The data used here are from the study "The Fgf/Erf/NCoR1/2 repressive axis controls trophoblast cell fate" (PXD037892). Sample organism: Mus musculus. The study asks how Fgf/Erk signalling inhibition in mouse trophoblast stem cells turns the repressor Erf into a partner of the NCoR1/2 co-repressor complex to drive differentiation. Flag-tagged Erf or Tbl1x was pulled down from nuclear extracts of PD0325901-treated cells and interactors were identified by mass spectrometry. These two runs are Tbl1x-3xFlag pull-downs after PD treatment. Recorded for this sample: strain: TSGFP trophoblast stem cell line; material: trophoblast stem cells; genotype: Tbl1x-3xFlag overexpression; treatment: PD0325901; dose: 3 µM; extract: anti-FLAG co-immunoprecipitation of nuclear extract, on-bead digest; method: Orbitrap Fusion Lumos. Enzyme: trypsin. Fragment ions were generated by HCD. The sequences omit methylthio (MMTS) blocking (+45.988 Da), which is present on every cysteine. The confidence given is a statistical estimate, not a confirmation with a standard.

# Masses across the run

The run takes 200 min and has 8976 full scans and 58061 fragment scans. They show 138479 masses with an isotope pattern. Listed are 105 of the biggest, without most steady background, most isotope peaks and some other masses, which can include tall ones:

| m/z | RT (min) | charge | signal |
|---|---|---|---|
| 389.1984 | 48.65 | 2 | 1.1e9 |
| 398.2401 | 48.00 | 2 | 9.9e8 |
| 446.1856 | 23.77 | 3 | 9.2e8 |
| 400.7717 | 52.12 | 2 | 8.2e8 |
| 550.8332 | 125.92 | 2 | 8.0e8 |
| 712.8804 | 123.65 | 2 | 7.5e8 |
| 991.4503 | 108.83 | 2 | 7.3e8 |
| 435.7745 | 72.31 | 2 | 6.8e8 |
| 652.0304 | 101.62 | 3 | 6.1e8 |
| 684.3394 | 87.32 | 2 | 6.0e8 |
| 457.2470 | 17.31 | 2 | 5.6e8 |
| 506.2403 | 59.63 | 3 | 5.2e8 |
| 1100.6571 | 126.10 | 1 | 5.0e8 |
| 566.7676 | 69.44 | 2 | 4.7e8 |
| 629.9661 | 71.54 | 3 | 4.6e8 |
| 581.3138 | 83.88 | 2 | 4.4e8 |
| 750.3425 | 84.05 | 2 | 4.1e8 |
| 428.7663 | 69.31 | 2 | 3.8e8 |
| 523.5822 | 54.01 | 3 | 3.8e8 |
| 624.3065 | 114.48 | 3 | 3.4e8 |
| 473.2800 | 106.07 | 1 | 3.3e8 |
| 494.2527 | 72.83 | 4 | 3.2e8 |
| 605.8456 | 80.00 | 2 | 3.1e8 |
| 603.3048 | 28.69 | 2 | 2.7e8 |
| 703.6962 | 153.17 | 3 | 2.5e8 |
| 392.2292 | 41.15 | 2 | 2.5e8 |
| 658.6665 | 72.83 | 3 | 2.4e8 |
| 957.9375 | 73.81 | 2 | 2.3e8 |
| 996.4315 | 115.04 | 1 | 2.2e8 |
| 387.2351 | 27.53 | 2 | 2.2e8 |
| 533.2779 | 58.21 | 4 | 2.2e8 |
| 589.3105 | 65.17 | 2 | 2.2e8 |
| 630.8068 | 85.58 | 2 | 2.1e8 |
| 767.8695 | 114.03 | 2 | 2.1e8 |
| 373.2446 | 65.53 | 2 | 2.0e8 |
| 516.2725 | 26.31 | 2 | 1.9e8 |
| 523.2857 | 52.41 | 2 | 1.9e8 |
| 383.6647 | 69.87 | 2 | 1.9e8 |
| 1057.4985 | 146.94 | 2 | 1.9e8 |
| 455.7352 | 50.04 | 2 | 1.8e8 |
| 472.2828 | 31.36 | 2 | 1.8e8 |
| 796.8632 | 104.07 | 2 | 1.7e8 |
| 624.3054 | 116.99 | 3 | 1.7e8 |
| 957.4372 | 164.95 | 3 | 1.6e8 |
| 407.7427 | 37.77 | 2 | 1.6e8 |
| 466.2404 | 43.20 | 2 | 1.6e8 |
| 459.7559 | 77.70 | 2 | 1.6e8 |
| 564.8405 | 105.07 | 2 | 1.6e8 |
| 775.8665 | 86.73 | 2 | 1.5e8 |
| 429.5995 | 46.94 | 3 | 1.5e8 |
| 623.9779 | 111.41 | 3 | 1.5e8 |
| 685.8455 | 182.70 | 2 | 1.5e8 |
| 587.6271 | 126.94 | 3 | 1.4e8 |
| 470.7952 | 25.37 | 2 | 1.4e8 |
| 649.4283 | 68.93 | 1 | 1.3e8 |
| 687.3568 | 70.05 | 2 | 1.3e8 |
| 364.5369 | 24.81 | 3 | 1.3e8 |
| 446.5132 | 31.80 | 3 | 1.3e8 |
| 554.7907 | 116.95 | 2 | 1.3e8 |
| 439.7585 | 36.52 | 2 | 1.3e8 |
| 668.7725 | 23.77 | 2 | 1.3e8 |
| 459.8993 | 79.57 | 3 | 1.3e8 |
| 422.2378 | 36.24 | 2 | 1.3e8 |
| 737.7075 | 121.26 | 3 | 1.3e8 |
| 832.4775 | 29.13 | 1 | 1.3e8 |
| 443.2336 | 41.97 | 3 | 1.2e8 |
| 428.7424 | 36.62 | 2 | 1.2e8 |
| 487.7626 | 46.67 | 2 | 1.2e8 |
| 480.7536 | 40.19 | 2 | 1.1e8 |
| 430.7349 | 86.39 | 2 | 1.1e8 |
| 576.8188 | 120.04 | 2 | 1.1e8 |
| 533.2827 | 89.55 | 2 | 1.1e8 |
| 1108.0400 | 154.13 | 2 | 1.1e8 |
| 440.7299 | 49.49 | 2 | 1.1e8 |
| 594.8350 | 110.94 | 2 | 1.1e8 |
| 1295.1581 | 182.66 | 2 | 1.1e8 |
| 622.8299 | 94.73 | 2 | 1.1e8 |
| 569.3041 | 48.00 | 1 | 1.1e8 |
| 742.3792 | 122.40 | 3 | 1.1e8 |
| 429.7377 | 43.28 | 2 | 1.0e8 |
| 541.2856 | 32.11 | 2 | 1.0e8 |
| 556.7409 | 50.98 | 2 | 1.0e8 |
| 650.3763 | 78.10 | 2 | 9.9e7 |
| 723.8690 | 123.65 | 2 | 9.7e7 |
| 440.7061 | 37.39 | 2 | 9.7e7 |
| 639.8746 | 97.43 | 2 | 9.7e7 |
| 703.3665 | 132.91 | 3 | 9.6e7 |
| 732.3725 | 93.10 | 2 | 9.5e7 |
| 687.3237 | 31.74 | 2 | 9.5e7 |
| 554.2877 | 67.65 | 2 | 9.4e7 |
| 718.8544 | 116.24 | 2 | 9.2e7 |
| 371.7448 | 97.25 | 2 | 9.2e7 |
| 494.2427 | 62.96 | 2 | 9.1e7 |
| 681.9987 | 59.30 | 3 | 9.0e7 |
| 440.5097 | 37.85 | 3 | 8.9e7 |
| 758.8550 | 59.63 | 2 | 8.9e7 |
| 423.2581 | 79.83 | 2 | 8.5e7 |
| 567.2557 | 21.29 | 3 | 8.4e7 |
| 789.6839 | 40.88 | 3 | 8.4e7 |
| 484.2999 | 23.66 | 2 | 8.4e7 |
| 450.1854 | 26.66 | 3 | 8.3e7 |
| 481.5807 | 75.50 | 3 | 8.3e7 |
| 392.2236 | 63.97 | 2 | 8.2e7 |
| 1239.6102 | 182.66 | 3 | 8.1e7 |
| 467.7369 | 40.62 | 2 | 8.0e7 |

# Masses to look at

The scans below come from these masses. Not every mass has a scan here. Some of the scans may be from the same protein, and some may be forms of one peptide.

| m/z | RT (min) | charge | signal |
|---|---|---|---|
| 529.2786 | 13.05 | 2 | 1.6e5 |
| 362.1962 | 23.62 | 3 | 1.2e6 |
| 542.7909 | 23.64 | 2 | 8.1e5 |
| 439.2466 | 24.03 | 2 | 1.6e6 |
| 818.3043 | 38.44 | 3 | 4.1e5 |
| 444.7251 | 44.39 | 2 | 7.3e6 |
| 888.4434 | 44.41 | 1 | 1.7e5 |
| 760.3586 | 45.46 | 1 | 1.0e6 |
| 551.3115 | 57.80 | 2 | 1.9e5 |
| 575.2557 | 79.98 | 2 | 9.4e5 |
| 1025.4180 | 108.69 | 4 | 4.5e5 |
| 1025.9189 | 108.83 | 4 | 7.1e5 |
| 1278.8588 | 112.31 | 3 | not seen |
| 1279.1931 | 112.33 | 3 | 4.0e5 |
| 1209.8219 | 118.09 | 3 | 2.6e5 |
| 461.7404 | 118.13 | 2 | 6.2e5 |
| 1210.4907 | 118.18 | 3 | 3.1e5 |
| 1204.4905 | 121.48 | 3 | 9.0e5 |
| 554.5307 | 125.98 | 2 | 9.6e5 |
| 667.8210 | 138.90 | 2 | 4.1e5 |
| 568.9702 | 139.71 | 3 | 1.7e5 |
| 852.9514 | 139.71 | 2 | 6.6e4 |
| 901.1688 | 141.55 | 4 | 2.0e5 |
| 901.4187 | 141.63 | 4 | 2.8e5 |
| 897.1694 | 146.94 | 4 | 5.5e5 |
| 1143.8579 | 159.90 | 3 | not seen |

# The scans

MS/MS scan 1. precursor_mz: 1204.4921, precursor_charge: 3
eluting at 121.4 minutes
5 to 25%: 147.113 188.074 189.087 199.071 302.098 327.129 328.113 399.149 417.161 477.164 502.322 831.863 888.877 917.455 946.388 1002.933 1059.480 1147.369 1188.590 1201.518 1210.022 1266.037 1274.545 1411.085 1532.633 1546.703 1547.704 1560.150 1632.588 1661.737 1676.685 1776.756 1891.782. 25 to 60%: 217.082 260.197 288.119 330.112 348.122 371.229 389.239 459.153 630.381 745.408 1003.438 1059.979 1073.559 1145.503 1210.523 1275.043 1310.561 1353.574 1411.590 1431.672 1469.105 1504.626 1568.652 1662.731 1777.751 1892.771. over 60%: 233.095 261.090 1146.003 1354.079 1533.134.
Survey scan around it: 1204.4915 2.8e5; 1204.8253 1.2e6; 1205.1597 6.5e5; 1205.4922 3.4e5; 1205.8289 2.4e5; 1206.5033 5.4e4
Candidates:
1) MESEAGADDSAEEGDLLDDDDNEDRGDDQLELK (confidence 99%)
Protein: Heterogeneous nuclear ribonucleoproteins C1/C2 (Hnrnpc, Q9Z204)
Marked peaks: 147.113 = y(1); 189.087 = int(ES-CO); 199.071 = int(ES-H2O); 217.082 = int(ES); 233.095 = a(2); 260.197 = y(2); 261.090 = b(2); 288.119 = int(SEA); 302.098 = int(ADD); 330.112 = b(3)-H2O; 348.122 = b(3); 371.229 = y(3)-H2O; 389.239 = y(3); 417.161 = int(ESEA); 459.153 = b(4)-H2O; 477.164 = b(4); 502.322 = y(4); 630.381 = y(5); 745.408 = y(6); 888.877 = y(15)²⁺; 917.455 = y(8); 946.388 = y(16)²⁺; 1002.933 = y(17)²⁺; 1003.438 = y(17)²⁺+i; 1059.480 = y(18)²⁺; 1059.979 = y(18)²⁺+i; 1073.559 = y(9); 1145.503 = y(20)²⁺; 1146.003 = y(20)²⁺+i; 1188.590 = y(10); 1201.518 = y(21)-NH3²⁺; 1210.022 = y(21)²⁺; 1210.523 = y(21)²⁺+i; 1266.037 = y(22)-NH3²⁺; 1274.545 = y(22)²⁺; 1275.043 = y(22)²⁺+i; 1353.574 = y(24)²⁺; 1354.079 = y(24)²⁺+i; 1411.085 = y(25)²⁺; 1411.590 = y(25)²⁺+i; 1431.672 = y(12); 1532.633 = y(28)²⁺; 1533.134 = y(28)²⁺+i; 1546.703 = y(13); 1547.704 = y(13)+i; 1661.737 = y(14); 1662.731 = y(14)+i; 1776.756 = y(15); 1777.751 = y(15)+i; 1891.782 = y(16); 1892.771 = y(16)+i

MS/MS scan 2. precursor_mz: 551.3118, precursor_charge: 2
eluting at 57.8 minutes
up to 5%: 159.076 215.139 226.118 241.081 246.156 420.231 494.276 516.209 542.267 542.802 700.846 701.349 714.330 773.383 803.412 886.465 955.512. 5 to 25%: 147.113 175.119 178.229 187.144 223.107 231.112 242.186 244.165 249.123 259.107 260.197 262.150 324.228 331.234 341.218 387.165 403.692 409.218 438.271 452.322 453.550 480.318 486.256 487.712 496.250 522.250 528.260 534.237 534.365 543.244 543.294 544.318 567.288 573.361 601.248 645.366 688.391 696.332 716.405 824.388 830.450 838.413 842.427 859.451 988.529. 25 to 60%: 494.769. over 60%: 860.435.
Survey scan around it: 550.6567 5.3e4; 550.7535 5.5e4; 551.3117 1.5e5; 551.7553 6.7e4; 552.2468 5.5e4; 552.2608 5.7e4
Candidates:
1) LKGDDLQ(deam)AIK (confidence 98%)
Protein: Heterogeneous nuclear ribonucleoproteins C1/C2 (Hnrnpc, Q9Z204)
Marked peaks: 147.113 = y(1); 242.186 = b(2); 260.197 = y(2); 331.234 = y(3); 486.256 = y(9)-NH3²⁺; 494.769 = y(9)²⁺; 542.802 = p-NH3²⁺; 573.361 = y(5); 688.391 = y(6); 803.412 = y(7); 842.427 = b(8); 860.435 = y(8); 955.512 = b(9); 988.529 = y(9)

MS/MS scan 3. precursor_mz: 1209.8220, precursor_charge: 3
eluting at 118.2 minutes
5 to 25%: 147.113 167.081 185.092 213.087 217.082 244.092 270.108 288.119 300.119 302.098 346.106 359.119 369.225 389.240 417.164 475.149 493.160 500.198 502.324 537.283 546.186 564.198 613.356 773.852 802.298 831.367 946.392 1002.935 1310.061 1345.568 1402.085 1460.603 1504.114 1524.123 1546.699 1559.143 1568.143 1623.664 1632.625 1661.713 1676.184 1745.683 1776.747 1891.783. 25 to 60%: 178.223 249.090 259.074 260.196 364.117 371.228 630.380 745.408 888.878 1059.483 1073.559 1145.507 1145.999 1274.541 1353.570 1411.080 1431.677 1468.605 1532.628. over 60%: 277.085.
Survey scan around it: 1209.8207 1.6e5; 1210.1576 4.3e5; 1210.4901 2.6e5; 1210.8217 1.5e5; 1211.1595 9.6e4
Compared with scan 1, the neutral mass is about 15.99 Da heavier. Recurring here: that scan's y(16)²⁺, y(17)²⁺, y(18)²⁺, y(20)²⁺, y(22)²⁺, y(24)²⁺, y(25)²⁺ and y(28)²⁺. Shifted by that mass: scan 1's b(2) to 277.085, b(3) to 364.117, b(4) to 493.160.
Candidates:
1) M(ox)ESEAGADDSAEEGDLLDDDDNEDRGDDQLELK (confidence 99%)
Protein: Heterogeneous nuclear ribonucleoproteins C1/C2 (Hnrnpc, Q9Z204)
Marked peaks: 147.113 = y(1); 213.087 = b(2)-CH4SO; 217.082 = int(ES); 244.092 = int(NE); 249.090 = a(2); 259.074 = b(2)-H2O; 260.196 = y(2); 270.108 = int(SEA-H2O); 277.085 = b(2); 288.119 = int(SEA); 300.119 = b(3)-CH4SO; 302.098 = int(ADD); 346.106 = b(3)-H2O; 359.119 = int(DNE); 364.117 = b(3); 371.228 = y(3)-H2O; 389.240 = y(3); 417.164 = int(ESEA); 475.149 = b(4)-H2O; 493.160 = b(4); 500.198 = b(5)-CH4SO; 502.324 = y(4); 537.283 = y(9)²⁺; 546.186 = b(5)-H2O; 564.198 = b(5); 613.356 = y(5)-NH3; 630.380 = y(5); 745.408 = y(6); 773.852 = y(13)²⁺; 831.367 = y(14)²⁺; 888.878 = y(15)²⁺; 946.392 = y(16)²⁺; 1002.935 = y(17)²⁺; 1059.483 = y(18)²⁺; 1073.559 = y(9); 1145.507 = y(20)²⁺; 1145.999 = y(20)²⁺+i; 1274.541 = y(22)²⁺; 1310.061 = y(23)²⁺; 1353.570 = y(24)²⁺; 1402.085 = y(25)-H2O²⁺; 1411.080 = y(25)²⁺; 1431.677 = y(12); 1468.605 = y(26)²⁺; 1504.114 = y(27)²⁺; 1524.123 = y(28)-NH3²⁺; 1532.628 = y(28)²⁺; 1546.699 = y(13); 1559.143 = y(29)-H2O²⁺; 1568.143 = y(29)²⁺; 1623.664 = y(30)-H2O²⁺; 1661.713 = y(14); 1676.184 = y(31)²⁺; 1776.747 = y(15); 1891.783 = y(16)

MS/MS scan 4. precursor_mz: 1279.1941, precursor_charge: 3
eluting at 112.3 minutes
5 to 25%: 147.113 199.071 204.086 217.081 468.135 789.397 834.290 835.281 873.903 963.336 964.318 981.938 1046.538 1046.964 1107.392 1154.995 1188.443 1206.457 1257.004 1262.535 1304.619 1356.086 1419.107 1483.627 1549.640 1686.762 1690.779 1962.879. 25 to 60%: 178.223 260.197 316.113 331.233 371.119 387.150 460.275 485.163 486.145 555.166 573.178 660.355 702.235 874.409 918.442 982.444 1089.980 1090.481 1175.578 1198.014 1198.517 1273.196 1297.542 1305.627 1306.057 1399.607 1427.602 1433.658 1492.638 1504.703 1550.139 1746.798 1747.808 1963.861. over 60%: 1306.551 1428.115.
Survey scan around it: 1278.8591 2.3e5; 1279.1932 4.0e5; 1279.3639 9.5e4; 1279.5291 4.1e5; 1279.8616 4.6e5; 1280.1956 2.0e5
Candidates:
1) QSGDDSFDEGSVSESESESEGGQAEEEKEEAEEALK selected as M+1 (confidence 99%)
Protein: Serrate RNA effector molecule homolog (Srrt, Q99MR6)
Marked peaks: 147.113 = y(1); 199.071 = b(2)-NH3; 217.081 = int(SE); 260.197 = y(2); 331.233 = y(3); 371.119 = b(4)-NH3; 460.275 = y(4); 485.163 = b(5)-H2O; 486.145 = b(5)-NH3; 573.178 = b(6)-NH3; 660.355 = y(6); 789.397 = y(7); 834.290 = b(8)-H2O; 835.281 = b(8)-NH3; 873.903 = y(16)²⁺; 874.409 = y(16)²⁺+i; 918.442 = y(8); 963.336 = b(9)-H2O; 964.318 = b(9)-NH3; 981.938 = y(18)²⁺; 982.444 = y(18)²⁺+i; 1046.538 = y(9); 1089.980 = y(20)²⁺; 1090.481 = y(20)²⁺+i; 1107.392 = b(11)-H2O; 1175.578 = y(10); 1198.014 = y(22)²⁺; 1198.517 = y(22)²⁺+i; 1206.457 = b(12)-H2O; 1262.535 = y(23)²⁺; 1297.542 = y(24)-NH3²⁺; 1304.619 = y(11); 1305.627 = y(11)+i; 1306.057 = y(24)²⁺; 1306.551 = y(24)²⁺+i; 1419.107 = y(27)-NH3²⁺; 1427.602 = y(27)²⁺; 1428.115 = y(27)²⁺+i; 1433.658 = y(12); 1483.627 = y(28)-NH3²⁺; 1504.703 = y(13); 1549.640 = y(29)²⁺; 1550.139 = y(29)²⁺+i; 1746.798 = y(16); 1747.808 = y(16)+i; 1962.879 = y(18)

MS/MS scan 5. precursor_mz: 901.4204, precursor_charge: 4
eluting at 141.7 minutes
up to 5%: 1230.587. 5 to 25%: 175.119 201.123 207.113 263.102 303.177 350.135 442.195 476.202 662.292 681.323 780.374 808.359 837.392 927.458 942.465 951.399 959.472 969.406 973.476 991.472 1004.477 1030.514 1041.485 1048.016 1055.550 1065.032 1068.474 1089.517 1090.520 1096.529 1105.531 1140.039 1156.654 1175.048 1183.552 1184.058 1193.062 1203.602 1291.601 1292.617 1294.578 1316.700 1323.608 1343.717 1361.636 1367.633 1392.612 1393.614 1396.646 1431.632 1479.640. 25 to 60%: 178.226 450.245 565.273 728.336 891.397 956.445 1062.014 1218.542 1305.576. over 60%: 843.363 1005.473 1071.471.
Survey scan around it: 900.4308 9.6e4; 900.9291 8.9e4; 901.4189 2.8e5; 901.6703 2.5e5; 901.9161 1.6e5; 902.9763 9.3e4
Candidates:
1) RSAAEM(ox)YGSVPEHPSPSPLLSSSFDLDYDFQR selected as M+1 (confidence 99%)
Protein: Heterogeneous nuclear ribonucleoproteins C1/C2 (Hnrnpc, Q9Z204)
Marked peaks: 175.119 = y(1); 201.123 = int(LS); 263.102 = int(FD); 303.177 = y(2); 350.135 = int(SFD); 450.245 = y(3); 476.202 = b(9)-H2O²⁺; 565.273 = y(4); 662.292 = b(6); 728.336 = y(5); 808.359 = b(15)²⁺; 843.363 = y(6); 891.397 = b(17)-H2O²⁺; 951.399 = b(9)-H2O; 956.445 = y(7); 969.406 = b(9); 1004.477 = b(10)-CH4SO; 1005.473 = b(19)²⁺; 1062.014 = b(20)²⁺; 1068.474 = b(10); 1071.471 = y(8); 1096.529 = b(21)-H2O²⁺; 1105.531 = b(21)²⁺; 1140.039 = b(22)-H2O²⁺; 1183.552 = b(23)-H2O²⁺; 1184.058 = b(23)-NH3²⁺; 1218.542 = y(9); 1294.578 = b(12); 1305.576 = y(10); 1323.608 = b(25)²⁺; 1367.633 = b(13)-CH4SO; 1392.612 = y(11); 1393.614 = y(11)+i; 1431.632 = b(13); 1479.640 = y(12)

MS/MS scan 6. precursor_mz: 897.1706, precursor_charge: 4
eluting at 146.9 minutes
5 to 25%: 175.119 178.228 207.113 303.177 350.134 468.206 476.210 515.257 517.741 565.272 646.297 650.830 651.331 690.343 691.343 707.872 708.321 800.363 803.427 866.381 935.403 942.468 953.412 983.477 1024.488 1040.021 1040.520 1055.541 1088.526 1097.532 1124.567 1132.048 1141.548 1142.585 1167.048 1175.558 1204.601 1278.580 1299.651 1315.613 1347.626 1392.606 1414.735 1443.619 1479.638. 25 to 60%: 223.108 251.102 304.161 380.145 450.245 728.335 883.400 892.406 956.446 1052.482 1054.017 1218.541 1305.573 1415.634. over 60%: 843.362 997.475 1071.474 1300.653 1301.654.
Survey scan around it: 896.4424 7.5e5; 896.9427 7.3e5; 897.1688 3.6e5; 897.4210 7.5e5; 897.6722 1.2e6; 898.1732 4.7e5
Candidates:
1) RSAAEMYGSVPEHPSPSPLLSSSFDLDYDFQR (confidence 99%)
Protein: Heterogeneous nuclear ribonucleoproteins C1/C2 (Hnrnpc, Q9Z204)
Marked peaks: 175.119 = y(1); 303.177 = y(2); 350.134 = int(SFD); 450.245 = y(3); 468.206 = b(9)-H2O²⁺; 515.257 = b(5); 517.741 = b(10)-H2O²⁺; 565.272 = y(4); 646.297 = b(6); 708.321 = b(13)²⁺; 728.335 = y(5); 800.363 = b(15)²⁺; 843.362 = y(6); 866.381 = b(8); 883.400 = b(17)-H2O²⁺; 892.406 = b(17)²⁺; 935.403 = b(9)-H2O; 953.412 = b(9); 956.446 = y(7); 997.475 = b(19)²⁺; 1024.488 = a(10); 1052.482 = b(10); 1054.017 = b(20)²⁺; 1071.474 = y(8); 1088.526 = b(21)-H2O²⁺; 1097.532 = b(21)²⁺; 1132.048 = b(22)-H2O²⁺; 1175.558 = b(23)-H2O²⁺; 1218.541 = y(9); 1278.580 = b(12); 1305.573 = y(10); 1315.613 = b(25)²⁺; 1392.606 = y(11); 1415.634 = b(13); 1479.638 = y(12)

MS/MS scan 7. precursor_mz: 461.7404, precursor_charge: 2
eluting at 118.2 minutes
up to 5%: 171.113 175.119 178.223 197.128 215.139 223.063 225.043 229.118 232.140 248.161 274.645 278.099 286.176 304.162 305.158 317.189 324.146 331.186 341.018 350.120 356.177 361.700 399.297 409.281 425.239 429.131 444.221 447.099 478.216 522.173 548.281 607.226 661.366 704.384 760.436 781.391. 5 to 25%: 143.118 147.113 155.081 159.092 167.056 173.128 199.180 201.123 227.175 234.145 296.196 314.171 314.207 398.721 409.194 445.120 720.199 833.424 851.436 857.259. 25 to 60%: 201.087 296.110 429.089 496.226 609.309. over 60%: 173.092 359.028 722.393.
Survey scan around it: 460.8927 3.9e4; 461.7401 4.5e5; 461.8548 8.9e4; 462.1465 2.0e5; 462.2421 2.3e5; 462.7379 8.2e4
Candidates:
1) AEIISLCK (confidence 99%)
Protein: Serrate RNA effector molecule homolog (Srrt, Q99MR6)
Marked peaks: 147.113 = y(1); 173.092 = a(2); 173.128 = int(IS-CO); 199.180 = int(II-CO); 201.087 = b(2); 201.123 = int(IS); 227.175 = int(II); 278.099 = y(2)-H2O; 286.176 = a(3); 296.110 = y(2); 296.196 = int(IIS-H2O); 305.158 = y(5)²⁺; 314.171 = b(3); 314.207 = int(IIS); 350.120 = int(SLC); 361.700 = y(6)²⁺; 409.194 = y(3); 478.216 = y(4)-H2O; 496.226 = y(4); 609.309 = y(5); 704.384 = y(6)-H2O; 722.393 = y(6); 833.424 = y(7)-H2O; 851.436 = y(7)

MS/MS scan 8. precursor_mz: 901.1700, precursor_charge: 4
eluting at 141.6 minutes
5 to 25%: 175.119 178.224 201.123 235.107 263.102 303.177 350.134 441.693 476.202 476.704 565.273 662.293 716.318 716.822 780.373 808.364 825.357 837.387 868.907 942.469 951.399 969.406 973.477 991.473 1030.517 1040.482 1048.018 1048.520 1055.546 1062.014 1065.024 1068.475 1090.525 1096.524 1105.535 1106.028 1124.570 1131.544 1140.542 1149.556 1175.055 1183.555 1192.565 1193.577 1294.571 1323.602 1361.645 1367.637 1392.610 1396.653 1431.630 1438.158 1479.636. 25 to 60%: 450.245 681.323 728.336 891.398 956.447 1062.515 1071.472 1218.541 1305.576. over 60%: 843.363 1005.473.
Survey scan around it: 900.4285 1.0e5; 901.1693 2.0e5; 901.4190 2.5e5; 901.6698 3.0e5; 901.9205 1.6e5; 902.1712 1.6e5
Relative to scan 6, this peptide measures about 16.00 Da heavier. Shared peaks include scan 6's y(5), y(6), y(7), y(8), y(9), y(10), y(11) and y(12). Moved by the same mass: scan 6's b(6) to 662.293, b(9) to 969.406, b(10) to 1068.475, b(12) to 1294.571, b(13) to 1431.630.
Candidates:
1) RSAAEM(ox)YGSVPEHPSPSPLLSSSFDLDYDFQR (confidence 99%)
Protein: Heterogeneous nuclear ribonucleoproteins C1/C2 (Hnrnpc, Q9Z204)
Marked peaks: 175.119 = y(1); 201.123 = int(LS); 235.107 = int(SF); 263.102 = int(FD); 303.177 = y(2); 350.134 = int(SFD); 441.693 = b(8)²⁺; 450.245 = y(3); 476.202 = b(9)-H2O²⁺; 476.704 = b(9)-H2O²⁺+i; 565.273 = y(4); 662.293 = b(6); 716.318 = b(13)²⁺; 716.822 = b(13)²⁺+i; 728.336 = y(5); 808.364 = b(15)²⁺; 825.357 = b(7); 843.363 = y(6); 891.398 = b(17)-H2O²⁺; 951.399 = b(9)-H2O; 956.447 = y(7); 969.406 = b(9); 1005.473 = b(19)²⁺; 1040.482 = a(10); 1062.014 = b(20)²⁺; 1062.515 = b(20)²⁺+i; 1068.475 = b(10); 1071.472 = y(8); 1096.524 = b(21)-H2O²⁺; 1105.535 = b(21)²⁺; 1106.028 = b(21)²⁺+i; 1140.542 = b(22)-NH3²⁺; 1183.555 = b(23)-H2O²⁺; 1192.565 = b(23)²⁺; 1218.541 = y(9); 1294.571 = b(12); 1305.576 = y(10); 1323.602 = b(25)²⁺; 1367.637 = b(13)-CH4SO; 1392.610 = y(11); 1431.630 = b(13); 1479.636 = y(12)

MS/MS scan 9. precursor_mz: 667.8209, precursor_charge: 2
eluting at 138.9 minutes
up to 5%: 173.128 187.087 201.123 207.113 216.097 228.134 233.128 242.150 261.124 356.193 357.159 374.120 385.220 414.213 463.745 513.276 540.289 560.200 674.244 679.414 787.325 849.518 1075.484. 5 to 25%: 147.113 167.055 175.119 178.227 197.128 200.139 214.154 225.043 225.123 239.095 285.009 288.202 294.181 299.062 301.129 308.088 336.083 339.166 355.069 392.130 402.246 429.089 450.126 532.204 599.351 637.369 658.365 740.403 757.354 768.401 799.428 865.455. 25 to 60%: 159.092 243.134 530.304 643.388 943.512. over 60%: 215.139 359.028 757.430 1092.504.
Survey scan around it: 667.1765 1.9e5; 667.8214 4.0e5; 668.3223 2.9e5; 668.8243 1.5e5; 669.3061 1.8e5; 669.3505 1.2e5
Candidates:
1) EICWNLQNIR (confidence 99%)
Protein: Serrate RNA effector molecule homolog (Srrt, Q99MR6)
Marked peaks: 159.092 = W immonium; 175.119 = y(1); 200.139 = int(NL-CO); 214.154 = int(LQ-CO); 215.139 = a(2); 225.123 = b(2)-H2O; 228.134 = int(NL); 242.150 = int(LQ); 243.134 = b(2); 288.202 = y(2); 301.129 = int(WN); 308.088 = int(CW-CO); 336.083 = int(CW); 356.193 = int(NLQ); 374.120 = b(3)-H2O; 385.220 = y(3)-NH3; 392.130 = b(3); 402.246 = y(3); 414.213 = int(WNL); 450.126 = int(CWN); 463.745 = y(7)-NH3²⁺; 513.276 = y(4)-NH3; 530.304 = y(4); 560.200 = b(4)-H2O; 643.388 = y(5); 674.244 = b(5)-H2O; 740.403 = y(6)-NH3; 757.430 = y(6); 787.325 = b(6)-H2O; 943.512 = y(7); 1075.484 = y(8)-NH3; 1092.504 = y(8)

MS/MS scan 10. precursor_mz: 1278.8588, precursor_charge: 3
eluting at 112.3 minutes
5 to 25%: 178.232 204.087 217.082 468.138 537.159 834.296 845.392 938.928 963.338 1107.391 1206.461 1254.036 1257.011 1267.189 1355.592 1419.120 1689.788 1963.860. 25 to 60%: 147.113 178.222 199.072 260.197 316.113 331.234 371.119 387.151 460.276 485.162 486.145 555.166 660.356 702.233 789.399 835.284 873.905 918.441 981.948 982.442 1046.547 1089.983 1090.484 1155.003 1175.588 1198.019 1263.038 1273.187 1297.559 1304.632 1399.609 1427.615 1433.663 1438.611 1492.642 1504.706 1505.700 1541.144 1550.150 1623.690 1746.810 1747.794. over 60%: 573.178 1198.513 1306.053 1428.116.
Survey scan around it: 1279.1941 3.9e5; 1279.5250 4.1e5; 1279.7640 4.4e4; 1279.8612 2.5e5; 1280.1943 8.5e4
Candidates:
1) QSGDDSFDEGSVSESESESEGGQAEEEKEEAEEALK (confidence 99%)
Protein: Serrate RNA effector molecule homolog (Srrt, Q99MR6)
Marked peaks: 147.113 = y(1); 199.072 = b(2)-NH3; 217.082 = int(SE); 260.197 = y(2); 331.234 = y(3); 371.119 = b(4)-NH3; 460.276 = y(4); 485.162 = b(5)-H2O; 486.145 = b(5)-NH3; 573.178 = b(6)-NH3; 660.356 = y(6); 789.399 = y(7); 834.296 = b(8)-H2O; 835.284 = b(8)-NH3; 845.392 = y(15)²⁺; 873.905 = y(16)²⁺; 918.441 = y(8); 963.338 = b(9)-H2O; 981.948 = y(18)²⁺; 982.442 = y(18)²⁺+i; 1046.547 = y(9); 1089.983 = y(20)²⁺; 1090.484 = y(20)²⁺+i; 1107.391 = b(11)-H2O; 1175.588 = y(10); 1198.019 = y(22)²⁺; 1206.461 = b(12)-H2O; 1254.036 = y(23)-NH3²⁺; 1273.187 = p-NH3³⁺; 1304.632 = y(11); 1306.053 = y(24)²⁺; 1355.592 = y(25)²⁺; 1427.615 = y(27)²⁺; 1433.663 = y(12); 1504.706 = y(13); 1505.700 = y(13)+i; 1541.144 = y(29)-NH3²⁺; 1689.788 = y(15); 1746.810 = y(16)

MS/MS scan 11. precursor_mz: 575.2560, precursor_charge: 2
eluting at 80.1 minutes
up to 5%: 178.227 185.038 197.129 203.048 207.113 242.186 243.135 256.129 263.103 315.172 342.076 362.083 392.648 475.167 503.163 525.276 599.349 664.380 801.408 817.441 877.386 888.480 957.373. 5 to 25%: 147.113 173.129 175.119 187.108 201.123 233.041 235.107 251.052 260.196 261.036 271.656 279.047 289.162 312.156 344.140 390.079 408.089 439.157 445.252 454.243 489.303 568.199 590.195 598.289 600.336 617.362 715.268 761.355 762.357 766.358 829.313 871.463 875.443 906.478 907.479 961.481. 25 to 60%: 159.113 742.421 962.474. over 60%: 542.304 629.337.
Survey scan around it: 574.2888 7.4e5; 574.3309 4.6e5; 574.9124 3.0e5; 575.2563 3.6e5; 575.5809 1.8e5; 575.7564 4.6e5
Candidates:
1) ECELSPGVNR (confidence 99%)
Protein: Serrate RNA effector molecule homolog (Srrt, Q99MR6)
Marked peaks: 173.129 = int(LS-CO); 175.119 = y(1); 201.123 = int(LS); 243.135 = int(EL); 251.052 = a(2); 261.036 = b(2)-H2O; 271.656 = y(5)²⁺; 279.047 = b(2); 289.162 = y(2); 315.172 = y(6)²⁺; 390.079 = b(3)-H2O; 408.089 = b(3); 445.252 = y(4); 503.163 = b(4)-H2O; 525.276 = y(5)-NH3; 542.304 = y(5); 590.195 = b(5)-H2O; 629.337 = y(6); 742.421 = y(7); 871.463 = y(8); 957.373 = b(9)-H2O

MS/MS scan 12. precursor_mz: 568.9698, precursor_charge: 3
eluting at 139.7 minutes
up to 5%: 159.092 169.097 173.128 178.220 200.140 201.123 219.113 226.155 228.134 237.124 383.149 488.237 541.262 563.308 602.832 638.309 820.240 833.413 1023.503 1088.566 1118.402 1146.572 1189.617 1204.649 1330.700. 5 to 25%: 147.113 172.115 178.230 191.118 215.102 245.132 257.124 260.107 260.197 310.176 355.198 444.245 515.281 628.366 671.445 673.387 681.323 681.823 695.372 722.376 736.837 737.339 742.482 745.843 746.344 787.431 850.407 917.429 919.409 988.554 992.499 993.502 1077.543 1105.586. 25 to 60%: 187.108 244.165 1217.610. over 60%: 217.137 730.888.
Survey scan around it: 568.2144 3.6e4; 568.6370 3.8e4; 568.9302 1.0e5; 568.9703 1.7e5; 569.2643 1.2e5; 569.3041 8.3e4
Candidates:
1) MIAGQVLDINLAAEPK with a sodium ion in place of a proton (+21.982 Da); the site is not settled (confidence 90%)
Protein: Heterogeneous nuclear ribonucleoproteins C1/C2 (Hnrnpc, Q9Z204)
Marked peaks: 147.113 = y(1); 187.108 = y(3)²⁺; 200.140 = int(QV-CO); 217.137 = a(2); 226.155 = y(2)-H2O; 228.134 = int(QV); 244.165 = y(2); 245.132 = b(2); 257.124 = int(AGQ); 355.198 = y(3)-H2O; 444.245 = y(4); 488.237 = y(9)-NH3²⁺; 515.281 = y(5); 602.832 = y(11)²⁺; 628.366 = y(6); 695.372 = y(13)²⁺; 722.376 = y(14)-NH3²⁺; 730.888 = y(14)²⁺; 787.431 = y(15)²⁺; 850.407 = b(8); 992.499 = y(9); 993.502 = y(9)+i; 1077.543 = b(10); 1088.566 = y(10)-NH3; 1105.586 = y(10); 1204.649 = y(11)

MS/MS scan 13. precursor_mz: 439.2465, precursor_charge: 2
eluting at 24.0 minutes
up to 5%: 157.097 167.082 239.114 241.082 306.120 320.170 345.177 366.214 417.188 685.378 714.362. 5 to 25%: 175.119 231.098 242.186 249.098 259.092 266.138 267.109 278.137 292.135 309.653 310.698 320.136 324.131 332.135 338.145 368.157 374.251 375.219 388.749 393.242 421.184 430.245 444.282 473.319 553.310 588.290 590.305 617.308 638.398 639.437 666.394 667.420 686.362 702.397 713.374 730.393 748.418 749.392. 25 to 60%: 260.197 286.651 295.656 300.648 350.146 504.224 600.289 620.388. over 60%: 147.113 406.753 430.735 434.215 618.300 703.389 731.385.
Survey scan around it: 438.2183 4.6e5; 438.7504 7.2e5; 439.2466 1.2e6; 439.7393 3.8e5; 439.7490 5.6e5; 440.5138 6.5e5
Candidates:
1) RYNPSLK (confidence 55%)
2) anything else (confidence 45%)
Protein: Immunoglobulin heavy variable V8-12 (Ighv8-12, A0A0G2JDE1), if the peptide is right
Marked peaks: 147.113 = y(1); 242.186 = y(2)-H2O; 260.197 = y(2); 266.138 = b(4)²⁺; 300.648 = b(5)-H2O²⁺; 309.653 = b(5)²⁺; 320.170 = b(2); 417.188 = b(3)-NH3; 430.245 = p-H2O²⁺; 430.735 = p-NH3²⁺; 434.215 = b(3); 444.282 = y(4); 590.305 = a(5); 600.289 = b(5)-H2O; 618.300 = b(5); 703.389 = a(6); 713.374 = b(6)-H2O; 714.362 = b(6)-NH3; 731.385 = b(6)

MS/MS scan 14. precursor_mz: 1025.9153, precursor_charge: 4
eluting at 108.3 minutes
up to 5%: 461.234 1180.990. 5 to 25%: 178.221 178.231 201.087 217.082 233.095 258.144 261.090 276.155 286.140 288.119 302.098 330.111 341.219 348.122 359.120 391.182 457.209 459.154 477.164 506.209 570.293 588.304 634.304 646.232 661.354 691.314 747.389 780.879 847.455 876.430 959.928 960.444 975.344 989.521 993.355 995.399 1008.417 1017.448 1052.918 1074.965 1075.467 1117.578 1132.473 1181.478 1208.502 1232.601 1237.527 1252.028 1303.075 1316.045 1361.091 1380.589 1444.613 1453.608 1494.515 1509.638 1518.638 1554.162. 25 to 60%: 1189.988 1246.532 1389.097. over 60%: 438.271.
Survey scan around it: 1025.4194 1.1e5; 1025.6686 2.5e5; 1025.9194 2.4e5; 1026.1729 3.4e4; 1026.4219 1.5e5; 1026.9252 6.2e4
Candidates:
1) MESEAGADDSAEEGDLLDDDDNEDRGDDQLELKDDEK selected as M+2 (confidence 99%)
Protein: Heterogeneous nuclear ribonucleoproteins C1/C2 (Hnrnpc, Q9Z204)
Marked peaks: 201.087 = int(EA); 217.082 = int(ES); 233.095 = a(2); 258.144 = y(2)-H2O; 261.090 = b(2); 276.155 = y(2); 286.140 = int(GDL); 288.119 = int(SEA); 302.098 = int(ADD); 330.111 = b(3)-H2O; 348.122 = b(3); 359.120 = int(DNE); 391.182 = y(3); 459.154 = b(4)-H2O; 477.164 = b(4); 506.209 = y(4); 634.304 = y(5); 747.389 = y(6); 780.879 = y(13)²⁺; 876.430 = y(7); 959.928 = y(16)²⁺; 975.344 = b(10)-H2O; 989.521 = y(8); 993.355 = b(10); 1017.448 = y(17)²⁺; 1074.965 = y(18)²⁺; 1075.467 = y(18)²⁺+i; 1117.578 = y(9); 1132.473 = y(19)²⁺; 1180.990 = y(20)-H2O²⁺; 1181.478 = y(20)-NH3²⁺; 1189.988 = y(20)²⁺; 1232.601 = y(10); 1237.527 = y(21)-H2O²⁺; 1246.532 = y(21)²⁺; 1303.075 = y(22)²⁺; 1380.589 = y(24)-NH3²⁺; 1389.097 = y(24)²⁺; 1444.613 = y(25)-H2O²⁺; 1453.608 = y(25)²⁺; 1494.515 = b(15); 1509.638 = y(26)-NH3²⁺

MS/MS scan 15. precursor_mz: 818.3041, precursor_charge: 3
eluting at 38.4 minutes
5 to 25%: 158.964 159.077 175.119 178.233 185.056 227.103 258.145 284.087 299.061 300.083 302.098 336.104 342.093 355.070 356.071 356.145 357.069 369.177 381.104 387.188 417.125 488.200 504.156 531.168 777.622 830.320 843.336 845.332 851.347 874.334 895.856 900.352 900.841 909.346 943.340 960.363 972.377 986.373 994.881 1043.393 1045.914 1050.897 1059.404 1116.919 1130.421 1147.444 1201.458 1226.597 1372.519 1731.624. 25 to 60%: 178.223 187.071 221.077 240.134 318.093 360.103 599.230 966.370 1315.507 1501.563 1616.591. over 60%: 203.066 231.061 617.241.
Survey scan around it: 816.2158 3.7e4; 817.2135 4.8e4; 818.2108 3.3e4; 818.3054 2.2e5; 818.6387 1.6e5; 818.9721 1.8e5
Candidates:
1) DDEKEPEEGEDDRDSANGEDDS (confidence 99%)
Protein: Heterogeneous nuclear ribonucleoproteins C1/C2 (Hnrnpc, Q9Z204)
Marked peaks: 159.077 = int(SA); 187.071 = int(EG); 203.066 = a(2); 221.077 = y(2); 227.103 = int(EP); 231.061 = b(2); 240.134 = int(EK-H2O); 258.145 = int(EK); 284.087 = int(GED-H2O); 302.098 = int(GED); 318.093 = y(3)-H2O; 336.104 = y(3); 342.093 = b(3)-H2O; 356.145 = int(EPE); 360.103 = b(3); 369.177 = int(EKE-H2O); 387.188 = int(EKE); 417.125 = int(GEDD); 488.200 = b(4); 504.156 = y(5)-H2O; 599.230 = b(5)-H2O; 617.241 = b(5); 830.320 = b(14)²⁺; 843.336 = b(7); 900.352 = b(16)-H2O²⁺; 900.841 = b(16)-NH3²⁺; 909.346 = b(16)²⁺; 966.370 = b(17)²⁺; 972.377 = b(8); 986.373 = b(18)-NH3²⁺; 994.881 = b(18)²⁺; 1050.897 = b(19)-NH3²⁺; 1059.404 = b(19)²⁺; 1116.919 = b(20)²⁺

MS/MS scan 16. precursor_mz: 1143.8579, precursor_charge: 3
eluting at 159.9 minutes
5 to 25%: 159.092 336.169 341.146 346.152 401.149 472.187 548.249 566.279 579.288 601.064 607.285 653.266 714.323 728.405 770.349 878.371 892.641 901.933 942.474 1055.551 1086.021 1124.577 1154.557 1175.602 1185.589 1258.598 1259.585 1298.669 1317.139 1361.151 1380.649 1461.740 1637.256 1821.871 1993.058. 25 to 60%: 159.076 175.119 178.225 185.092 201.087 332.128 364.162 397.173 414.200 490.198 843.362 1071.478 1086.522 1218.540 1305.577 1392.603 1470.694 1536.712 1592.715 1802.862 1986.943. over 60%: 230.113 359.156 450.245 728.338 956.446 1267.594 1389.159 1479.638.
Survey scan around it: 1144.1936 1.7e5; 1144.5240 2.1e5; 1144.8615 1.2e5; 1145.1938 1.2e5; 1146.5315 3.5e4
Relative to scan 6, this peptide measures about 156.10 Da lighter. Recurring here: that scan's y(5), y(6), y(7), y(8), y(9), y(10), y(11) and y(12). Shifted by that mass: scan 6's b(5) to 359.156 (b(4) here), b(6) to 490.198 (b(5) here).
Candidates:
1) SAAEMYGSVPEHPSPSPLLSSSFDLDYDFQR (confidence 99%)
Protein: Heterogeneous nuclear ribonucleoproteins C1/C2 (Hnrnpc, Q9Z204)
Marked peaks: 159.076 = b(2); 175.119 = y(1); 185.092 = int(PS); 201.087 = int(AE); 230.113 = b(3); 332.128 = int(AEM); 341.146 = b(4)-H2O; 346.152 = int(PEH-H2O); 359.156 = b(4); 364.162 = int(PEH); 450.245 = y(3); 472.187 = b(5)-H2O; 490.198 = b(5); 548.249 = y(4)-NH3; 653.266 = b(6); 728.338 = y(5); 843.362 = y(6); 878.371 = b(9)-H2O; 901.933 = y(15)²⁺; 956.446 = y(7); 1071.478 = y(8); 1086.021 = y(19)²⁺; 1086.522 = y(19)²⁺+i; 1154.557 = y(20)²⁺; 1218.540 = y(9); 1258.598 = y(22)-H2O²⁺; 1267.594 = y(22)²⁺; 1305.577 = y(10); 1317.139 = y(23)²⁺; 1380.649 = y(25)-NH3²⁺; 1389.159 = y(25)²⁺; 1392.603 = y(11); 1470.694 = y(26)²⁺; 1479.638 = y(12); 1592.715 = y(13); 1802.862 = y(15); 1986.943 = y(17)

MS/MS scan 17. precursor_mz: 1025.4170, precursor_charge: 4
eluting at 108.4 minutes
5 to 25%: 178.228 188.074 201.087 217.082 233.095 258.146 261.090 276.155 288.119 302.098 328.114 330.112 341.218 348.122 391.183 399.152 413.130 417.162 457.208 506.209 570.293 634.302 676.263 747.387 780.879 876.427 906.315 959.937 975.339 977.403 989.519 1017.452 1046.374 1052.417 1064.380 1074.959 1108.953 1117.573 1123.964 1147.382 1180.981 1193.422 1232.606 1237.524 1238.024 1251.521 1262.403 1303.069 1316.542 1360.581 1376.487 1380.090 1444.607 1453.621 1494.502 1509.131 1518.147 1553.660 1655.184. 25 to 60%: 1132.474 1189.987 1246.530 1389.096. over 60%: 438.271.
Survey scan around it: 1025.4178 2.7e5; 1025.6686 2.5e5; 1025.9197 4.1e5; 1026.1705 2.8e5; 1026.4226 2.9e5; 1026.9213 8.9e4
Compared with scan 1, the neutral mass is about 487.18 Da heavier. Recurring here: scan 1's b(2) and b(3). Moved by the same mass: that scan's y(1) to 634.302 (y(5) here), y(2) to 747.387 (y(6) here), y(3) to 876.427 (y(7) here), y(4) to 989.519 (y(8) here), y(5) to 1117.573 (y(9) here).
Candidates:
1) MESEAGADDSAEEGDLLDDDDNEDRGDDQLELKDDEK (confidence 99%)
Protein: Heterogeneous nuclear ribonucleoproteins C1/C2 (Hnrnpc, Q9Z204)
Marked peaks: 201.087 = int(EA); 217.082 = int(ES); 233.095 = a(2); 258.146 = y(2)-H2O; 261.090 = b(2); 276.155 = y(2); 288.119 = int(SEA); 302.098 = int(ADD); 330.112 = b(3)-H2O; 348.122 = b(3); 391.183 = y(3); 417.162 = int(ESEA); 506.209 = y(4); 634.302 = y(5); 676.263 = b(7); 747.387 = y(6); 780.879 = y(13)²⁺; 876.427 = y(7); 906.315 = b(9); 959.937 = y(16)²⁺; 975.339 = b(10)-H2O; 989.519 = y(8); 1017.452 = y(17)²⁺; 1046.374 = b(11)-H2O; 1064.380 = b(11); 1074.959 = y(18)²⁺; 1117.573 = y(9); 1123.964 = y(19)-NH3²⁺; 1132.474 = y(19)²⁺; 1180.981 = y(20)-H2O²⁺; 1189.987 = y(20)²⁺; 1193.422 = b(12); 1232.606 = y(10); 1237.524 = y(21)-H2O²⁺; 1238.024 = y(21)-NH3²⁺; 1246.530 = y(21)²⁺; 1303.069 = y(22)²⁺; 1360.581 = y(23)²⁺; 1380.090 = y(24)-H2O²⁺; 1389.096 = y(24)²⁺; 1444.607 = y(25)-H2O²⁺; 1453.621 = y(25)²⁺; 1494.502 = b(15); 1509.131 = y(26)-H2O²⁺; 1518.147 = y(26)²⁺; 1553.660 = y(27)²⁺

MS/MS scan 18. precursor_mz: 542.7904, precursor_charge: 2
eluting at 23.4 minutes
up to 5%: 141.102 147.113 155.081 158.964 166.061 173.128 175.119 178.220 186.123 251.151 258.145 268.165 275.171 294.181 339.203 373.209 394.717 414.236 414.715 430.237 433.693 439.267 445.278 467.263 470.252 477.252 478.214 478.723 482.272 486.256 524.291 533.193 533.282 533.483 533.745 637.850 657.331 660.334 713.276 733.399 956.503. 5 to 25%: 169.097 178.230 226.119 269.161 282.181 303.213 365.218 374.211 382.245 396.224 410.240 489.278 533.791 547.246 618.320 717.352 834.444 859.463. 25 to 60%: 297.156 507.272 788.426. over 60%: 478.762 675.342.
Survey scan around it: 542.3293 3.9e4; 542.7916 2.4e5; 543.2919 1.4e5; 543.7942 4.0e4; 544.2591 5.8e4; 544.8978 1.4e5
Candidates:
1) AGPALGEGERK (confidence 99%)
Protein: Serrate RNA effector molecule homolog (Srrt, Q99MR6)
Marked peaks: 141.102 = int(PA-CO); 147.113 = y(1); 155.081 = int(GP); 169.097 = int(PA); 226.119 = b(3); 269.161 = a(4); 282.181 = int(PAL); 297.156 = b(4); 303.213 = y(2); 339.203 = int(GPAL); 382.245 = a(5); 394.717 = y(7)²⁺; 410.240 = b(5); 430.237 = y(8)²⁺; 439.267 = a(6); 467.263 = b(6); 470.252 = y(9)-NH3²⁺; 478.762 = y(9)²⁺; 489.278 = y(4); 507.272 = y(10)²⁺; 533.791 = p-H2O²⁺; 618.320 = y(5); 657.331 = y(6)-H2O; 675.342 = y(6); 788.426 = y(7); 859.463 = y(8)

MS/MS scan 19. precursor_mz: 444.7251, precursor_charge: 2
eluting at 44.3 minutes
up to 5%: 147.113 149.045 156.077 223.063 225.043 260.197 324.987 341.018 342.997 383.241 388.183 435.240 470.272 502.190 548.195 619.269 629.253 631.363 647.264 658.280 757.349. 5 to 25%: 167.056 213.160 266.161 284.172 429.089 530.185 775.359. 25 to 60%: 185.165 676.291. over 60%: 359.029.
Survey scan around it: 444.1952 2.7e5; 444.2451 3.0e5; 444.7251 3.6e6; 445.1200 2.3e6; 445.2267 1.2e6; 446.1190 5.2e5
Candidates:
1) IVGCSVHK (confidence 99%)
Protein: Heterogeneous nuclear ribonucleoproteins C1/C2 (Hnrnpc, Q9Z204) (or a close relative)
Marked peaks: 147.113 = y(1); 185.165 = a(2); 213.160 = b(2); 266.161 = y(2)-H2O; 284.172 = y(2); 383.241 = y(3); 388.183 = y(7)²⁺; 470.272 = y(4); 619.269 = y(5); 658.280 = y(6)-H2O; 676.291 = y(6); 757.349 = y(7)-H2O; 775.359 = y(7)

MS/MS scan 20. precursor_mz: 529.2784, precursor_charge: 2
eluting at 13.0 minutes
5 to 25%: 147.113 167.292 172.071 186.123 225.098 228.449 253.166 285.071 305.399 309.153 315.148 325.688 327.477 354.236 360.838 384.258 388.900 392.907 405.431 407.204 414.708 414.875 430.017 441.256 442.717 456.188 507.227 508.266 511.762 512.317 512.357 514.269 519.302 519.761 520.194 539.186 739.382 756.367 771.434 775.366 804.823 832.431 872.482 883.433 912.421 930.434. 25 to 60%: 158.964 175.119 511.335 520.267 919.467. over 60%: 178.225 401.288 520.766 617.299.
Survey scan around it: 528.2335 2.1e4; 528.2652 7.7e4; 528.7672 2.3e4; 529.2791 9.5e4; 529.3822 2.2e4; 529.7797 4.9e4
Candidates:
1) GNLRPSNSGR (confidence 90%)
Protein: E3 ubiquitin-protein ligase listerin (Ltn1, Q6A009)
Marked peaks: 172.071 = b(2); 175.119 = y(1); 309.153 = y(6)²⁺; 441.256 = b(4); 520.766 = p-NH3²⁺; 617.299 = y(6); 739.382 = b(7); 756.367 = y(7)-NH3; 883.433 = b(9)

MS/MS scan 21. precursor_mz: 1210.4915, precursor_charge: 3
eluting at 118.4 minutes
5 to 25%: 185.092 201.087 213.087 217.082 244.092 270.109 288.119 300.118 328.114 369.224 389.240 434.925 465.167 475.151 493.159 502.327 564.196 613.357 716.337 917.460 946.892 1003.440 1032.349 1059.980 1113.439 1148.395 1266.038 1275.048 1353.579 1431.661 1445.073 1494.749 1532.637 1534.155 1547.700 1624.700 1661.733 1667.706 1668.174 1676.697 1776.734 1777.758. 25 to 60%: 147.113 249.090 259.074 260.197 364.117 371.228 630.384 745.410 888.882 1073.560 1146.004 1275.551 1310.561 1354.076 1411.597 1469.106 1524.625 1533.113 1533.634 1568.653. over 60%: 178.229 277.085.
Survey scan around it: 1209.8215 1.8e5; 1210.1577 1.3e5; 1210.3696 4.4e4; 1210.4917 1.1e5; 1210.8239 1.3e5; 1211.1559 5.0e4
Candidates:
1) M(ox)ESEAGADDSAEEGDLLDDDDN(deam)EDRGDDQLELK selected as M+1 (confidence 85%)
2) anything else (confidence 15%)
Protein: Heterogeneous nuclear ribonucleoproteins C1/C2 (Hnrnpc, Q9Z204)
Marked peaks: 147.113 = y(1); 201.087 = int(EA); 213.087 = b(2)-CH4SO; 217.082 = int(ES); 244.092 = int(DQ); 249.090 = a(2); 259.074 = b(2)-H2O; 260.197 = y(2); 270.109 = int(SEA-H2O); 277.085 = b(2); 288.119 = int(SEA); 300.118 = b(3)-CH4SO; 364.117 = b(3); 371.228 = y(3)-H2O; 389.240 = y(3); 465.167 = a(4); 475.151 = b(4)-H2O; 493.159 = b(4); 502.327 = y(4); 564.196 = b(5); 613.357 = y(5)-NH3; 630.384 = y(5); 745.410 = y(6); 917.460 = y(8); 946.892 = y(16)²⁺; 1003.440 = y(17)²⁺; 1059.980 = y(18)²⁺; 1073.560 = y(9); 1146.004 = y(20)²⁺; 1266.038 = y(22)-H2O²⁺; 1275.048 = y(22)²⁺; 1275.551 = y(22)²⁺+i; 1310.561 = y(23)²⁺; 1354.076 = y(24)²⁺; 1411.597 = y(25)²⁺; 1469.106 = y(26)²⁺; 1524.625 = y(28)-NH3²⁺; 1533.113 = y(28)²⁺; 1547.700 = y(13); 1568.653 = y(29)²⁺; 1667.706 = y(31)-H2O²⁺; 1668.174 = y(31)-NH3²⁺; 1676.697 = y(31)²⁺; 1777.758 = y(15)

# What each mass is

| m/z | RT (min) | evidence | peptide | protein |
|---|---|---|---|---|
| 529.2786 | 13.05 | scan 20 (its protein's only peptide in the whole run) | GNLRPSNSGR | Ltn1 (rests on one peptide) |
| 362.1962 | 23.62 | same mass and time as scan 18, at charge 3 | AGPALGEGERK | Srrt |
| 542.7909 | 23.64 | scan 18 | AGPALGEGERK | Srrt |
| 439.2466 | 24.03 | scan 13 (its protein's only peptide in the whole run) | RYNPSLK (uncertain) | Ighv8-12, if the peptide is right (rests on one peptide) |
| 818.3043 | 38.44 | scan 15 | DDEKEPEEGEDDRDSANGEDDS | Hnrnpc |
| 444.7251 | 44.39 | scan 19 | IVGCSVHK | Hnrnpc (or a close relative) |
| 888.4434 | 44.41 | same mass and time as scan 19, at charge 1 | IVGCSVHK | Hnrnpc (or a close relative) |
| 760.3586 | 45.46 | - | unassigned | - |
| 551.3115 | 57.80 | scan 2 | LKGDDLQ(deam)AIK | Hnrnpc |
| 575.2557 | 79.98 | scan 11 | ECELSPGVNR | Srrt |
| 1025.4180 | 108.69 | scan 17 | MESEAGADDSAEEGDLLDDDDNEDRGDDQLELKDDEK | Hnrnpc |
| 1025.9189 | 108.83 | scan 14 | MESEAGADDSAEEGDLLDDDDNEDRGDDQLELKDDEK selected as M+2 | Hnrnpc |
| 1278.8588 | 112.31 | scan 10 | QSGDDSFDEGSVSESESESEGGQAEEEKEEAEEALK | Srrt |
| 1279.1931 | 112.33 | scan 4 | QSGDDSFDEGSVSESESESEGGQAEEEKEEAEEALK selected as M+1 | Srrt |
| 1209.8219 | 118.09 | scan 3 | M(ox)ESEAGADDSAEEGDLLDDDDNEDRGDDQLELK | Hnrnpc |
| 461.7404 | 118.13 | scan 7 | AEIISLCK | Srrt |
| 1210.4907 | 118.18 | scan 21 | M(ox)ESEAGADDSAEEGDLLDDDDN(deam)EDRGDDQLELK selected as M+1 | Hnrnpc |
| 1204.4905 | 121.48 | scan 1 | MESEAGADDSAEEGDLLDDDDNEDRGDDQLELK | Hnrnpc |
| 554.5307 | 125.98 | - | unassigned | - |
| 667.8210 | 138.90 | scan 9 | EICWNLQNIR | Srrt |
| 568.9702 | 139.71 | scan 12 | MIAGQVLDINLAAEPK with a sodium ion in place of a proton (+21.982 Da); the site is not settled | Hnrnpc |
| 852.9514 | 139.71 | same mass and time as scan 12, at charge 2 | MIAGQVLDINLAAEPK, carrying a sodium ion in place of a proton (+21.982 Da) at an undetermined site | Hnrnpc |
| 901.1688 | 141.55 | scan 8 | RSAAEM(ox)YGSVPEHPSPSPLLSSSFDLDYDFQR | Hnrnpc |
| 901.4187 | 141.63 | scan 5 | RSAAEM(ox)YGSVPEHPSPSPLLSSSFDLDYDFQR selected as M+1 | Hnrnpc |
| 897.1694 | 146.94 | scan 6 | RSAAEMYGSVPEHPSPSPLLSSSFDLDYDFQR | Hnrnpc |
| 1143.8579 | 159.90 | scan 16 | SAAEMYGSVPEHPSPSPLLSSSFDLDYDFQR | Hnrnpc |

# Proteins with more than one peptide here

- Scans 1, 2, 3, 5, 6, 8, 12, 14, 15, 16, 17, 19 and 21: 8 peptides of Heterogeneous nuclear ribonucleoproteins C1/C2 (Hnrnpc, Q9Z204). These scans cover residues 43-50, 74-89, 99-130, 189-198 and 259-313 of its 313 residues. 1 of the peptides could also come from a close relative.
- Scans 4, 7, 9, 10, 11 and 18: 5 peptides of Serrate RNA effector molecule homolog (Srrt, Q99MR6). These scans cover residues 291-301, 355-390, 434-441, 476-485 and 488-497 of its 875 residues.